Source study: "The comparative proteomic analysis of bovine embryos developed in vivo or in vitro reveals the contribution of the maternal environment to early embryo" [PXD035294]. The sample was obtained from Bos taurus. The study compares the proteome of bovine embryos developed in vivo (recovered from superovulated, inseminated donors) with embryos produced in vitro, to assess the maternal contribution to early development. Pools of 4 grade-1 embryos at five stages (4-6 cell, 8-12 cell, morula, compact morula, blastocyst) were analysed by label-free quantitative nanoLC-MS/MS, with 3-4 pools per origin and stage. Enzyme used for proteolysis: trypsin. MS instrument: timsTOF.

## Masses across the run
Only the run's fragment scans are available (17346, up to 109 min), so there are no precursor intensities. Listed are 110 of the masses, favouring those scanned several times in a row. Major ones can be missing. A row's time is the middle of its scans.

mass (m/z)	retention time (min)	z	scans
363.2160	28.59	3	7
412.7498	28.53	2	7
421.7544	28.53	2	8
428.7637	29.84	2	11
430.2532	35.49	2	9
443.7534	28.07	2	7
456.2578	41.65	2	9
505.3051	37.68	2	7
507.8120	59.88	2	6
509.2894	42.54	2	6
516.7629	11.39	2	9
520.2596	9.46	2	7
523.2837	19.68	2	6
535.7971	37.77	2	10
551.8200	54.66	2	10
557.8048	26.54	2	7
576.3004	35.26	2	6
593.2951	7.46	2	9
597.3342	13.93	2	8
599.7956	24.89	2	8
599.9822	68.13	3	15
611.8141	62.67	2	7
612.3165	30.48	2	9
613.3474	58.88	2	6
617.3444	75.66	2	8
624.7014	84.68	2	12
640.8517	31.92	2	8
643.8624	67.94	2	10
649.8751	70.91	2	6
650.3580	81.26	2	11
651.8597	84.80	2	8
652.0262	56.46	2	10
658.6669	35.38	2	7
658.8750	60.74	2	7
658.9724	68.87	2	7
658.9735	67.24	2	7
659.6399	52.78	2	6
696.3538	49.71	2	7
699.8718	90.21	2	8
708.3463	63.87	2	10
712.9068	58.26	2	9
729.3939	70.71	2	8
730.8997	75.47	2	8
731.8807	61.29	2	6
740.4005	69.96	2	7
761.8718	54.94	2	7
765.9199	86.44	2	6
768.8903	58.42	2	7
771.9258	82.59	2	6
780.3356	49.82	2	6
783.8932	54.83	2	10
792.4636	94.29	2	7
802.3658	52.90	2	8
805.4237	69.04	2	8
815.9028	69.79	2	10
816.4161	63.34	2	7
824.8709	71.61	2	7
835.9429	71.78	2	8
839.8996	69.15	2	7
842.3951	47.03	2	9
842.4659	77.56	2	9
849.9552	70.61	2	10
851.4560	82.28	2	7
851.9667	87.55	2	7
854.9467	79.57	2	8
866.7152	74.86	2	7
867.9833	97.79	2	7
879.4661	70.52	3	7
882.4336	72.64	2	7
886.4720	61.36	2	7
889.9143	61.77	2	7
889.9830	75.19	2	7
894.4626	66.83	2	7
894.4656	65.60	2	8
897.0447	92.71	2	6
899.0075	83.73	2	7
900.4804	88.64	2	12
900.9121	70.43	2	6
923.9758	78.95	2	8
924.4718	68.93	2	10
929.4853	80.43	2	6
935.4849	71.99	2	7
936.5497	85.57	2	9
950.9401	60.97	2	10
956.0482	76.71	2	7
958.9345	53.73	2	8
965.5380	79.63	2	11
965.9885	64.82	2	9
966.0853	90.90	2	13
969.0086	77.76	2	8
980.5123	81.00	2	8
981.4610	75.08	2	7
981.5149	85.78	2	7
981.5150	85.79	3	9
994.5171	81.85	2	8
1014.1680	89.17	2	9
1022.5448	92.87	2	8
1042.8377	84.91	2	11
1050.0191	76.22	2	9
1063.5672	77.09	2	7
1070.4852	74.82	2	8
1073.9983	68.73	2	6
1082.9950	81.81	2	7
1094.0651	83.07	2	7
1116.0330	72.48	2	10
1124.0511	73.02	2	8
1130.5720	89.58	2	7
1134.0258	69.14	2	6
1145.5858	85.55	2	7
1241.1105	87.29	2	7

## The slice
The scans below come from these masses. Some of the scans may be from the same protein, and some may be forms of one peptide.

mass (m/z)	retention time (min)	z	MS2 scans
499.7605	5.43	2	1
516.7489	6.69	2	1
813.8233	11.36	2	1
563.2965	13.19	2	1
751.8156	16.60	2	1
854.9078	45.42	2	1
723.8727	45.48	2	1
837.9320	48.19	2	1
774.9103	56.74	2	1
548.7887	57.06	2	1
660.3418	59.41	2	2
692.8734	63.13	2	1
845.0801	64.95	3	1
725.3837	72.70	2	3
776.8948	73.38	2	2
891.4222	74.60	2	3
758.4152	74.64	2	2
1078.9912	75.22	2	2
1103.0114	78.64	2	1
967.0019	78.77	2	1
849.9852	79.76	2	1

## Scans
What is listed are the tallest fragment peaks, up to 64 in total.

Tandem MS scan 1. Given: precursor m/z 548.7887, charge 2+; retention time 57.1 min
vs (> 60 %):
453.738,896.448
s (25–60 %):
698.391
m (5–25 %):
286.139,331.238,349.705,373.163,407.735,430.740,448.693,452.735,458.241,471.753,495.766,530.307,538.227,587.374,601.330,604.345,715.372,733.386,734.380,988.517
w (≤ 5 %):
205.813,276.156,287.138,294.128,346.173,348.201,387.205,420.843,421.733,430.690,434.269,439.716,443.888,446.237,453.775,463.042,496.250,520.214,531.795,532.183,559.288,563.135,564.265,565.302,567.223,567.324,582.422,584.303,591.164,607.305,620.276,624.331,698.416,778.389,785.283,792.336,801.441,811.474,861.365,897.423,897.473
Possible peptides:
1. SLYESWLAK [99%]
From: N-acetylated-alpha-linked acidic dipeptidase 2 (NAALAD2, A0AAA9TAD7)
Explained peaks:
331.238 → y3
346.173 → b3-H2O
387.205 → internal-SWL
439.716 → y7-H2O++
458.241 → internal-SWLA
604.345 → y5
715.372 → y6-H2O
733.386 → y6
896.448 → y7

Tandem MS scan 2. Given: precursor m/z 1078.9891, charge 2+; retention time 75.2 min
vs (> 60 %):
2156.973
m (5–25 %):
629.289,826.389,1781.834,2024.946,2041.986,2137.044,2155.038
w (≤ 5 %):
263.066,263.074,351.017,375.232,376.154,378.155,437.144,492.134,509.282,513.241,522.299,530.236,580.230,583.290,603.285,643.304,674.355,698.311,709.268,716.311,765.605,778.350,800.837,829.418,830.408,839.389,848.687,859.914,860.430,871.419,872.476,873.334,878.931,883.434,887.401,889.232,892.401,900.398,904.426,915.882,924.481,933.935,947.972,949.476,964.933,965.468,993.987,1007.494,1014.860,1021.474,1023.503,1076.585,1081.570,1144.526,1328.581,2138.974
Possible peptides:
1. M[Oxidation]DLPGVSIADEGETGM[Oxidation]FSLR [90%]
From: pre-rRNA processing protein FTSJ3 (FTSJ3, F1MY97)
Explained peaks:
263.066 → b2
375.232 → y3
376.154 → b3
522.299 → y4
530.236 → b5
629.289 → b6
698.311 → b7-H2O
829.418 → b8
947.972 → y18++
949.476 → y9-CH4SO
1144.526 → b11
1328.581 → y12
1781.834 → y17
2156.973 → precursor

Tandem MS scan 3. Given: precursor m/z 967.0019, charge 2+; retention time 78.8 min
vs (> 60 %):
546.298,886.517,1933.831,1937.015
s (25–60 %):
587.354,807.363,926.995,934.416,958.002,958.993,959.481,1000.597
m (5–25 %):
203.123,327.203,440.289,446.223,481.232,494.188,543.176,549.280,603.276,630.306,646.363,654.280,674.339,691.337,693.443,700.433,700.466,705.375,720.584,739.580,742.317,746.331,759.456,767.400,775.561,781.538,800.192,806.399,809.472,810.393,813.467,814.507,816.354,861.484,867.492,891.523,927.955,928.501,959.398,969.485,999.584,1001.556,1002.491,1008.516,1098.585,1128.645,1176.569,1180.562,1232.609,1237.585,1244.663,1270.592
Possible peptides:
1. AAAVSSGFDGAIQLVSLNGR [90%]
From: Agrin (AGRN, A0A3Q1LTY7)
Explained peaks:
546.298 → y5
691.337 → b8
767.400 → y15++
886.517 → y8
934.416 → b11
958.002 → precursor-H2O++
999.584 → y9

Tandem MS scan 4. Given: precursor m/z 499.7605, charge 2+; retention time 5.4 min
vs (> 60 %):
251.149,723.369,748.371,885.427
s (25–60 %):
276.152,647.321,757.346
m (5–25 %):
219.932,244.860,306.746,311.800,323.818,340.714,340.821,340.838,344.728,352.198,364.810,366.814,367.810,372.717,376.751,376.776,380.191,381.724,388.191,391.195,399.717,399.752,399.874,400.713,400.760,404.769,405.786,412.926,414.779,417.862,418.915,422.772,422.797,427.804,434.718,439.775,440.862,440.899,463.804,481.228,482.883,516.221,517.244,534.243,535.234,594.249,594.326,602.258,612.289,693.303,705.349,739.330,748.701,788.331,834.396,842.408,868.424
Possible peptides:
1. LHTLEEEK [99%]
From: Structural maintenance of chromosomes protein 3 (SMC3, O97594)
Explained peaks:
251.149 → b2
276.152 → y2
352.198 → b3
516.221 → y4-H2O
534.243 → y4
594.326 → b5
647.321 → y5
705.349 → b6-H2O
723.369 → b6
748.371 → y6
834.396 → b7-H2O
885.427 → y7

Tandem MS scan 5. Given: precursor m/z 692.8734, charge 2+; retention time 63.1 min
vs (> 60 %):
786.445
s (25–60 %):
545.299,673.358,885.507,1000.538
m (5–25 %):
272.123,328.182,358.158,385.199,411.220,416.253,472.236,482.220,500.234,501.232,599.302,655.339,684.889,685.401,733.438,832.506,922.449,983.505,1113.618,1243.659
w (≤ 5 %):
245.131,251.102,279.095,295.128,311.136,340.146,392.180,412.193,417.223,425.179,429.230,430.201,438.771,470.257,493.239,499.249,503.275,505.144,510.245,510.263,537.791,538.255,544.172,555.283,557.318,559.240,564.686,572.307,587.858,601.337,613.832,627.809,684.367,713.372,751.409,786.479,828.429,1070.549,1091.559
Possible peptides:
1. AAELDVLQEQLR [99%]
From: Nuclear mitotic apparatus protein 1 (NUMA1, A0ABI0P0E9)
Explained peaks:
272.123 → b3
358.158 → internal-ELD
470.257 → internal-VLQE
472.236 → a5
482.220 → b5-H2O
499.249 → internal-LQEQ
500.234 → b5
545.299 → y4
557.318 → y9++
599.302 → b6
673.358 → y5
684.367 → precursor-NH3++
786.445 → y6
885.507 → y7
983.505 → y8-NH3
1000.538 → y8
1113.618 → y9

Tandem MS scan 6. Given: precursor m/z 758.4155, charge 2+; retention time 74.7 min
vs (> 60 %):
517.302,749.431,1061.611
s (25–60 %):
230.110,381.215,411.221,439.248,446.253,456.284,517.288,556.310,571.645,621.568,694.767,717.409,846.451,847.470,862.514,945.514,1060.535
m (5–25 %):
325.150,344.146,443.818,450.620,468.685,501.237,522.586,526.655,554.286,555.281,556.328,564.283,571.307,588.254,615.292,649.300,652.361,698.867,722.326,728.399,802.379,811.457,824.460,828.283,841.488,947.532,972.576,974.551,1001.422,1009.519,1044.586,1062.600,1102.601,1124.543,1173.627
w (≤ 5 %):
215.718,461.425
Possible peptides:
1. QTLLDVETVALDAK [99%]
From: Centromere-associated protein E (CENPE, E1BG49)
Explained peaks:
230.110 → b2
344.146 → internal-DVE
439.248 → b4-NH3
446.253 → y4
456.284 → b4
517.302 → y5
554.286 → b5-NH3
571.307 → b5
652.361 → b6-H2O
717.409 → y7
846.451 → y8
945.514 → y9
1060.535 → y10
1173.627 → y11

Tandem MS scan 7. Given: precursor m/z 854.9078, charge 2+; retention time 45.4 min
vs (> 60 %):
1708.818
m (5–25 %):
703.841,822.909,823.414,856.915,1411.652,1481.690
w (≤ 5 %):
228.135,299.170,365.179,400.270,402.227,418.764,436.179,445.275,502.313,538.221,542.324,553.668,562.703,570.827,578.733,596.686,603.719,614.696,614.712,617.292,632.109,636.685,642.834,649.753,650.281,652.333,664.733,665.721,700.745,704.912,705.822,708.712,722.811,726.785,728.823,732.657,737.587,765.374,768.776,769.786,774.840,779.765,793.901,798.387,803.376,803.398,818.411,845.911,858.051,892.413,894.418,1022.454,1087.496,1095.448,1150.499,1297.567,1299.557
Possible peptides:
1. NLALFEEEM[Oxidation]DTRPK [90%]
From: Solute carrier family 12 member 6 (SLC12A6, F1N2X1)
Explained peaks:
228.135 → b2
299.170 → b3
400.270 → y3
705.822 → y11++
822.909 → precursor-CH4SO++
823.414 → precursor-CH4SO++ iso1
845.911 → precursor-H2O++
892.413 → y7
1150.499 → y9
1297.567 → y10
1481.690 → y12
1708.818 → precursor

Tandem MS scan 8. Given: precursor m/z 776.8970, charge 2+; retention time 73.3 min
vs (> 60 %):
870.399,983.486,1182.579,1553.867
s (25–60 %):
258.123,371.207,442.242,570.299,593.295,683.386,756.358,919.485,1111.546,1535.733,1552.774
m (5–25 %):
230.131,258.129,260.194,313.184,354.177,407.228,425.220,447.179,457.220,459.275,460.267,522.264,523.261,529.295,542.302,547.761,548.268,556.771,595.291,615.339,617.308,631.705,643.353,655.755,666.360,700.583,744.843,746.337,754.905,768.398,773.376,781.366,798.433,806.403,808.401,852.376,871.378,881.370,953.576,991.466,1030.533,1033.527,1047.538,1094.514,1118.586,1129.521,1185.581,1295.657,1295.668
Possible peptides:
1. WAIAQLNYADM[Oxidation]LK [99%]
From: Cytoplasmic dynein 1 heavy chain 1 (DYNC1H1, E1BDX8)
Explained peaks:
230.131 → a2
258.123 → b2
260.194 → y2
313.184 → internal-IAQ
371.207 → b3
407.228 → y3
442.242 → b4
522.264 → y4
529.295 → y5-CH4SO
547.761 → y9-NH3++
570.299 → b5
593.295 → y5
666.360 → b6-NH3
683.386 → b6
756.358 → y6
806.403 → y7-CH4SO
852.376 → y7-H2O
870.399 → y7
919.485 → y8-CH4SO
983.486 → y8
1047.538 → y9-CH4SO
1094.514 → y9-NH3
1111.546 → y9
1118.586 → y10-CH4SO
1129.521 → b10-NH3
1182.579 → y10
1295.668 → y11
1552.774 → precursor

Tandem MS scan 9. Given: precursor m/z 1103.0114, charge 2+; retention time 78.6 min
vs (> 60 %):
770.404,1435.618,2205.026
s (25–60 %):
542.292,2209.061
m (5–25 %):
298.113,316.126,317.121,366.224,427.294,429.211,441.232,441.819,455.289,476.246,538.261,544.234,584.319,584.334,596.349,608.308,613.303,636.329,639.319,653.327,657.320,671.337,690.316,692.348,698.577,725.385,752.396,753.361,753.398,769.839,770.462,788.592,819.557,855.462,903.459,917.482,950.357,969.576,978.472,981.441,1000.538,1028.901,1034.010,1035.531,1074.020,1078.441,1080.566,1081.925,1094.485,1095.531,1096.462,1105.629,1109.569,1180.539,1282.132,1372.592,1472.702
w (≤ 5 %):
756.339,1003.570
Possible peptides:
1. EWLIEVPGNADPM[Oxidation]EDQFAK [90%]
From: Ribosome biogenesis regulatory protein homolog (RRS1, Q2KIH4)
Explained peaks:
298.113 → b2-H2O
316.126 → b2
429.211 → b3
455.289 → internal-LIEV
476.246 → y4-NH3
542.292 → b4
608.308 → y5
653.327 → b5-H2O
671.337 → b5
752.396 → b6-H2O
770.404 → b6
981.441 → y8
1078.441 → y9-H2O
1094.485 → precursor-NH3++
1096.462 → y9
1109.569 → b10
1435.618 → y13
2205.026 → precursor

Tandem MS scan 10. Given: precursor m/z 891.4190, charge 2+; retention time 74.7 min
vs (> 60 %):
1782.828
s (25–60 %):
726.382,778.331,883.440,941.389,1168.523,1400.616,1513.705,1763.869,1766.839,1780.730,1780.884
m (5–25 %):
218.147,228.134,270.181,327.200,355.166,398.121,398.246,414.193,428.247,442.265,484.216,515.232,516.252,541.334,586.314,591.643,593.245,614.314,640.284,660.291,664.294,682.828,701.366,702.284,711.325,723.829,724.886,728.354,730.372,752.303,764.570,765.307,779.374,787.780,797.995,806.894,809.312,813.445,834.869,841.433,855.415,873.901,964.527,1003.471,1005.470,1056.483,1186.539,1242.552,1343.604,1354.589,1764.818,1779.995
Possible peptides: none found

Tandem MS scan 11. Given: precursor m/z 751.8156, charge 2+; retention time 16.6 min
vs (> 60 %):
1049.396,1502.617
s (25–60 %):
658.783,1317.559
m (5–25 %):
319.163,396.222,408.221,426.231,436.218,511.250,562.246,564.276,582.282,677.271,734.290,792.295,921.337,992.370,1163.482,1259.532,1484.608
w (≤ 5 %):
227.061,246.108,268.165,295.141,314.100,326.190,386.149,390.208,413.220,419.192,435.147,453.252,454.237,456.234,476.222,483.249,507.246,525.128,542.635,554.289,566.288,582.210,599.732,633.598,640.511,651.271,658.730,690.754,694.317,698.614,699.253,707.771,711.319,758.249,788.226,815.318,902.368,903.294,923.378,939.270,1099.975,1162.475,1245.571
Possible peptides:
1. GEGPIGAEDDNEGDK [99%]
From: Eukaryotic translation initiation factor 5B (EIF5B, A0AAA9TJ63)
Explained peaks:
268.165 → internal-GPI
319.163 → y3
426.231 → a5
436.218 → b5-H2O
454.237 → b5
511.250 → b6
554.289 → a7
562.246 → y5
564.276 → b7-H2O
582.282 → b7
658.783 → y13++
677.271 → y6
711.319 → b8
792.295 → y7
921.337 → y8
923.378 → b10-H2O
992.370 → y9
1049.396 → y10
1162.475 → y11
1259.532 → y12
1502.617 → precursor

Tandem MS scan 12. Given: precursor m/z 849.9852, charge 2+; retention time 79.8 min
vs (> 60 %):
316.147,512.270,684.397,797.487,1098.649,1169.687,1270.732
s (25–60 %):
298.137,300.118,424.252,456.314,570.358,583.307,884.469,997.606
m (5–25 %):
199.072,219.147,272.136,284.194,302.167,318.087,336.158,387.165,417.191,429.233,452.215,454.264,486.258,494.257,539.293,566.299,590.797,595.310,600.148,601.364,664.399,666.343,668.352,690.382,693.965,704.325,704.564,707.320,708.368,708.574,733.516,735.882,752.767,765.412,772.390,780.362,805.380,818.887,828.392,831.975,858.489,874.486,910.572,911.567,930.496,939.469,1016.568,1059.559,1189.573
Possible peptides:
1. ESVLTATSILNNPIVK [99%]
From: DBIRD complex subunit ZNF326 (ZNF326, F1MJM0)
Explained peaks:
199.072 → b2-H2O
298.137 → b3-H2O
316.147 → b3
424.252 → internal-NPIV
429.233 → b4
456.314 → y4
512.270 → b5-H2O
570.358 → y5
583.307 → b6-H2O
684.397 → y6
797.487 → y7
884.469 → b9-H2O
910.572 → y8
997.606 → y9
1098.649 → y10
1169.687 → y11
1270.732 → y12

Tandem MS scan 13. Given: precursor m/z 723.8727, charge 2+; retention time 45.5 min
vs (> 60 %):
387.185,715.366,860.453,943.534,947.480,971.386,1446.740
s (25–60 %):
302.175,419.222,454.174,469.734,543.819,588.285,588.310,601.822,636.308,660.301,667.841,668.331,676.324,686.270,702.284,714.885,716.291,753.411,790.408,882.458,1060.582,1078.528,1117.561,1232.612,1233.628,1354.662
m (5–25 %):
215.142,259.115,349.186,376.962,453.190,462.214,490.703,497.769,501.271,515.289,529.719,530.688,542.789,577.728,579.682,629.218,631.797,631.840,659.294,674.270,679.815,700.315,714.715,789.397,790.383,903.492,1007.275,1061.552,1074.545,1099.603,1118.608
Possible peptides:
1. ITDGLSALQEASNK [99%]
From: Structural maintenance of chromosomes protein (SMC2, F1MY41)
Explained peaks:
215.142 → b2
302.175 → a3
387.185 → b4
419.222 → y4
659.294 → y6-NH3
676.324 → y6
715.366 → precursor-NH3++
753.411 → b8-H2O
789.397 → y7
860.453 → y8
882.458 → b9-NH3
947.480 → y9
1060.582 → y10
1232.612 → y12
1446.740 → precursor

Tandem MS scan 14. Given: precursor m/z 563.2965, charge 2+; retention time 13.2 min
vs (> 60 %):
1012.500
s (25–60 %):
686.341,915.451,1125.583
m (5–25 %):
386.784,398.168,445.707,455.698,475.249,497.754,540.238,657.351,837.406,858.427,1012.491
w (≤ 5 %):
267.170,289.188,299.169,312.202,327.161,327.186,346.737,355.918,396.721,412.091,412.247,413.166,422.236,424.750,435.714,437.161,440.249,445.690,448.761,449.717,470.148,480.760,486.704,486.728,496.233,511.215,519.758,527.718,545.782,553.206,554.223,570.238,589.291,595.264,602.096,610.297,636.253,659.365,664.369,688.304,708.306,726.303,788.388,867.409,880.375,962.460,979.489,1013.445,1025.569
Possible peptides:
1. LPGATPNGEAAK [99%]
From: PPFIA binding protein 2 (PPFIBP2, F1N311)
Explained peaks:
289.188 → y3
422.236 → b5-H2O
440.249 → b5
449.717 → y10-NH3++
475.249 → y5
497.754 → y11-H2O++
540.238 → internal-PNGEAA
589.291 → y6
686.341 → y7
837.406 → b9
858.427 → y9
915.451 → y10
962.460 → b11-NH3
979.489 → b11
1012.500 → y11
1125.583 → precursor

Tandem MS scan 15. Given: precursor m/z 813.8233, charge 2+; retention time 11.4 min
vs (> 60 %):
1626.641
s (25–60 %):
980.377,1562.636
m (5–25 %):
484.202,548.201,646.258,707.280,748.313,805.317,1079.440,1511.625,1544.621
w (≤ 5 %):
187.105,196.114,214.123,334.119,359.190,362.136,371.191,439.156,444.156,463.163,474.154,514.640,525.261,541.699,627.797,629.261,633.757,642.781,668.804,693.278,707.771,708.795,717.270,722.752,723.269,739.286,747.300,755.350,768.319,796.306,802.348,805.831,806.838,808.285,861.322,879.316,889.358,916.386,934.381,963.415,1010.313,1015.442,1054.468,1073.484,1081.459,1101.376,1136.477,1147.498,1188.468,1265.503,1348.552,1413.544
Possible peptides:
1. DVM[Oxidation]EGVTADDHM[Dioxidation]MK [35%]
2. DVM[Oxidation]EGVTADDHMM[Dioxidation]K [35%]
Localization is not certain.
From: DBIRD complex subunit ZNF326 (ZNF326, F1MJM0), if the peptide is right
Explained peaks, assuming the first:
187.105 → a2
362.136 → b3
439.156 → internal-ADDH
484.202 → b5-CH4SO
548.201 → b5
629.261 → b6-H2O
693.278 → y5
747.300 → y13-H2O++
748.313 → b7
755.350 → b8-CH4SO
805.317 → precursor-NH3++
808.285 → y6
861.322 → y7-H2O
916.386 → b9-H2O
934.381 → b9
980.377 → y8
1079.440 → y9
1136.477 → y10
1265.503 → y11
1348.552 → y12-CH4SO
1511.625 → y13
1626.641 → precursor

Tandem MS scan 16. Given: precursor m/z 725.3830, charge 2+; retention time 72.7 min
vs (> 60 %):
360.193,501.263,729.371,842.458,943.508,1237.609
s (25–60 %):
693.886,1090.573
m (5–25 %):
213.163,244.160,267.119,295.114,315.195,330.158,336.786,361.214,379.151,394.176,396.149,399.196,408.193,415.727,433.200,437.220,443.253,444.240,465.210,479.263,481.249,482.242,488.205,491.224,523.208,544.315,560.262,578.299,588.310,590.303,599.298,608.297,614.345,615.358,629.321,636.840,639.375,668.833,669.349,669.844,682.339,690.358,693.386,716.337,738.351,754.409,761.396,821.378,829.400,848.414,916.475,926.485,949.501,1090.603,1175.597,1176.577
Possible peptides:
1. IVM[Oxidation]FTIDIGEAPK [99%]
From: RNP24 (TMED2, C3V9V7)
Explained peaks:
213.163 → b2
244.160 → y2
360.193 → b3
394.176 → internal-VM[Oxidation]F
444.240 → y4
501.263 → y5
590.303 → b5-H2O
608.297 → b5
614.345 → y6
636.840 → y12-CH4SO++
668.833 → y12++
693.386 → precursor-CH4SO++
729.371 → y7
842.458 → y8
926.485 → y9-NH3
943.508 → y9
949.501 → b8
1090.573 → y10
1237.609 → y11

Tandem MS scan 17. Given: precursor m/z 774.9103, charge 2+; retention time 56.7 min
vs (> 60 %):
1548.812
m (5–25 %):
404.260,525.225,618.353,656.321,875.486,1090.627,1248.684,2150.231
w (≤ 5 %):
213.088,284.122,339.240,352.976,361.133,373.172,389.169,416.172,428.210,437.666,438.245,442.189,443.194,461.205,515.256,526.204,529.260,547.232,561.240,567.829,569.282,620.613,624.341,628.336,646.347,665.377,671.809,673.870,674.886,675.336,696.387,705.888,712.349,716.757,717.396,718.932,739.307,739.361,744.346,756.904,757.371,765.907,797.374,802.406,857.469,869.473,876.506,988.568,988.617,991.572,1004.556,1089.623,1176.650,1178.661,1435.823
Possible peptides:
1. DSVASTITGVVDRTK [99%]
From: Perilipin-2 (PLIN2, Q9TUM6)
Explained peaks:
284.122 → b3-H2O
373.172 → b4
404.260 → y3
438.245 → y8++
442.189 → b5-H2O
561.240 → b6
618.353 → y5
624.341 → y12++
656.321 → b7-H2O
665.377 → y13-NH3++
673.870 → y13++
717.396 → y14++
757.371 → b8-H2O
765.907 → precursor-H2O++
857.469 → y8-H2O
875.486 → y8
988.568 → y9
1089.623 → y10
1090.627 → y10 iso1
1176.650 → y11
1548.812 → precursor

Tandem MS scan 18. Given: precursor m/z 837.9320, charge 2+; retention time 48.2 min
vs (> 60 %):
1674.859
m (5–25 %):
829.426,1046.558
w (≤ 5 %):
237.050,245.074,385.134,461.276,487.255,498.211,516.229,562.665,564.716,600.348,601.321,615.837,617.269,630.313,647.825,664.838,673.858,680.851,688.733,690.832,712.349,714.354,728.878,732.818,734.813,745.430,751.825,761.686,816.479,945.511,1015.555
Possible peptides:
1. SLEDALTEAQRVNTK [99%]
From: Structural maintenance of chromosomes protein (SMC2, F1MY41)
Explained peaks:
461.276 → y4
498.211 → b5-H2O
516.229 → b5
600.348 → y5-NH3
615.837 → y11++
664.838 → y12-NH3++
712.349 → b7-H2O
714.354 → b13++
728.878 → y13-H2O++
745.430 → y6
816.479 → y7
829.426 → precursor-NH3++
945.511 → y8
1046.558 → y9
1674.859 → precursor

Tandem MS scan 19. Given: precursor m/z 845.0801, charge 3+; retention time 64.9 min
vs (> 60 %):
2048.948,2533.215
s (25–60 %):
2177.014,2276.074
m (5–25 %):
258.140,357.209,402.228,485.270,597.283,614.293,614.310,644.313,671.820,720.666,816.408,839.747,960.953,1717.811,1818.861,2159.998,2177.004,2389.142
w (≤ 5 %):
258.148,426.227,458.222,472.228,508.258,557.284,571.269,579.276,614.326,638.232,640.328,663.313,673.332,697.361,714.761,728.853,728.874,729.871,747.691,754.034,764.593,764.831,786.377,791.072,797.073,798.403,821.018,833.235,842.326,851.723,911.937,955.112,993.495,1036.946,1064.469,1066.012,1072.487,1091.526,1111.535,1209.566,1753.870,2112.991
Possible peptides:
1. SGIVQETTFDLGGDVHSGM[Oxidation]ALPASK [90%]
From: Afadin (AFDN, A0A3Q1M9W3)
Explained peaks:
258.148 → b3
357.209 → b4
402.228 → y4
458.222 → internal-VQET
485.270 → b5
557.284 → y11++
597.283 → b6-NH3
614.310 → b6
663.313 → y14-NH3++
671.820 → y14++
798.403 → b8-H2O
816.408 → b8
1717.811 → y17
1818.861 → y18
2048.948 → y20
2159.998 → y21-NH3
2177.014 → y21
2276.074 → y22
2389.142 → y23
2533.215 → precursor

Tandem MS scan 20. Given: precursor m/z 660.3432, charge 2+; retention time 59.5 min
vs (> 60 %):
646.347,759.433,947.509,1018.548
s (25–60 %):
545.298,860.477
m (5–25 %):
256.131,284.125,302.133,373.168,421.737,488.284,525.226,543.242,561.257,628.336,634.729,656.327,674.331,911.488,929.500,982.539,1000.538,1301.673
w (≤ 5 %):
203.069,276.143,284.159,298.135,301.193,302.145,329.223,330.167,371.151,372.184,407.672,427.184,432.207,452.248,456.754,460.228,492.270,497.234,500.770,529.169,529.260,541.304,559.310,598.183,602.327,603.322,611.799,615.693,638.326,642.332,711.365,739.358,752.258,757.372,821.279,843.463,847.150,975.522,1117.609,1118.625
Against scan 17, the neutral mass is about 229.13 Da lighter. Shared peaks include that scan's b4. Moved by the same mass, divided by the ion's charge: scan 17's y8 to 646.347 (y6 here), y9 to 759.433 (y7 here), y10 to 860.477 (y8 here), y11 to 947.509 (y9 here), y13++ to 559.310 (y11++ here).
Possible peptides:
1. DSVASTITGVVDR [99%]
From: Perilipin-2 (PLIN2, Q9TUM6)
Explained peaks:
284.125 → b3-H2O
302.133 → b3
372.184 → y3-NH3
373.168 → b4
421.737 → y8-H2O++
488.284 → y4
500.770 → y10-H2O++
543.242 → b6-H2O
545.298 → y5
559.310 → y11++
561.257 → b6
628.336 → y6-H2O
646.347 → y6
656.327 → b7-H2O
674.331 → b7
757.372 → b8-H2O
759.433 → y7
843.463 → y8-NH3
860.477 → y8
929.500 → y9-H2O
947.509 → y9
1000.538 → y10-H2O
1018.548 → y10
1117.609 → y11

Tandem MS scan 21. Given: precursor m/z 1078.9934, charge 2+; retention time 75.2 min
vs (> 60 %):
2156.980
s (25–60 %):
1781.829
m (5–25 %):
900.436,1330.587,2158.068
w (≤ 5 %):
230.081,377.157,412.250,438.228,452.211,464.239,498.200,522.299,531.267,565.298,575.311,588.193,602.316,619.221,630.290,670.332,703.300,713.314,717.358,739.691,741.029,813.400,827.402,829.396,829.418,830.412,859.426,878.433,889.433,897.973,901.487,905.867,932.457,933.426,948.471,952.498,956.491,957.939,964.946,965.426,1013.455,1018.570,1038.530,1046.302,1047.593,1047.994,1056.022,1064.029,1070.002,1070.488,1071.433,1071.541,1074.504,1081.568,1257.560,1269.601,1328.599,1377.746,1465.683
Same precursor as scan 2 and at about the same time. Shared peaks include scan 2's b8, y4, y12 and y17.
Possible peptides:
1. M[Oxidation]DLPGVSIADEGETGM[Oxidation]FSLR [90%]
From: pre-rRNA processing protein FTSJ3 (FTSJ3, F1MY97)
Explained peaks:
522.299 → y4
565.298 → b6-CH4SO
827.402 → y7
829.418 → b8
900.436 → b9
1013.455 → y9
1070.002 → precursor-H2O++
1070.488 → precursor-NH3++
1257.560 → y11
1328.599 → y12
1330.587 → b13
1781.829 → y17
2156.980 → precursor

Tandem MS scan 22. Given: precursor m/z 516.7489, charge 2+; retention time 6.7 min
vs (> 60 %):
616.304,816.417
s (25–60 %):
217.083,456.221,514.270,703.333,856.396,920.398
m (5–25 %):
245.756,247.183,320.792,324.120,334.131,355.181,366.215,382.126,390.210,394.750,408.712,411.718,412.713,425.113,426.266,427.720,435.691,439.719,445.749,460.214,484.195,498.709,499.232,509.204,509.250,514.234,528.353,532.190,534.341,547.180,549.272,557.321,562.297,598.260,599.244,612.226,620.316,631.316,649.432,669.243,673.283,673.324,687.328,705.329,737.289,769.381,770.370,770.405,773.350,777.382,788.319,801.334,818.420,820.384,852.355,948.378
Possible peptides:
1. SEISPEQSR [98%]
From: Serine/arginine repetitive matrix 2 (SRRM2, A0A3Q1M0D6)
Explained peaks:
217.083 → b2
390.210 → y3
408.712 → y7++
616.304 → y5
703.333 → y6
816.417 → y7

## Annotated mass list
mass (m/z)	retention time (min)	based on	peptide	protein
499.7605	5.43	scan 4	LHTLEEEK	SMC3
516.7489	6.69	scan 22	SEISPEQSR	SRRM2
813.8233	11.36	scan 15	DVM[Oxidation]EGVTADDHM[Dioxidation]MK (only a guess)	ZNF326, if the peptide is right
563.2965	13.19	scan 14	LPGATPNGEAAK	PPFIBP2
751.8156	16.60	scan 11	GEGPIGAEDDNEGDK	EIF5B
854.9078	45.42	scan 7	NLALFEEEM[Oxidation]DTRPK	SLC12A6
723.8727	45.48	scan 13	ITDGLSALQEASNK	SMC2
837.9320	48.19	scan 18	SLEDALTEAQRVNTK	SMC2
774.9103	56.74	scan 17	DSVASTITGVVDRTK	PLIN2
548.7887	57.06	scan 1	SLYESWLAK	NAALAD2
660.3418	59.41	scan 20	DSVASTITGVVDR	PLIN2
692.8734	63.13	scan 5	AAELDVLQEQLR	NUMA1
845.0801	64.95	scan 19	SGIVQETTFDLGGDVHSGM[Oxidation]ALPASK	AFDN
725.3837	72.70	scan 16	IVM[Oxidation]FTIDIGEAPK	TMED2
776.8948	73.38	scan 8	WAIAQLNYADM[Oxidation]LK	DYNC1H1
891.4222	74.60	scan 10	not assigned	-
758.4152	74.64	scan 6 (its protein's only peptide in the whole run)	QTLLDVETVALDAK	CENPE (rests on one peptide)
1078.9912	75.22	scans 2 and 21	M[Oxidation]DLPGVSIADEGETGM[Oxidation]FSLR	FTSJ3
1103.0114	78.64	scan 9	EWLIEVPGNADPM[Oxidation]EDQFAK	RRS1
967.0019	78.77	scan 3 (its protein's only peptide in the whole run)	AAAVSSGFDGAIQLVSLNGR	AGRN (rests on one peptide)
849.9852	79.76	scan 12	ESVLTATSILNNPIVK	ZNF326

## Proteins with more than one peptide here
- Scans 13 and 18: 2 peptides of Structural maintenance of chromosomes protein (SMC2, F1MY41). These scans cover residues 298-312 and 355-368 of its 1191 residues.
- Scans 17 and 20: 2 peptides of Perilipin-2 (PLIN2, Q9TUM6). These scans cover residues 128-142 of its 450 residues.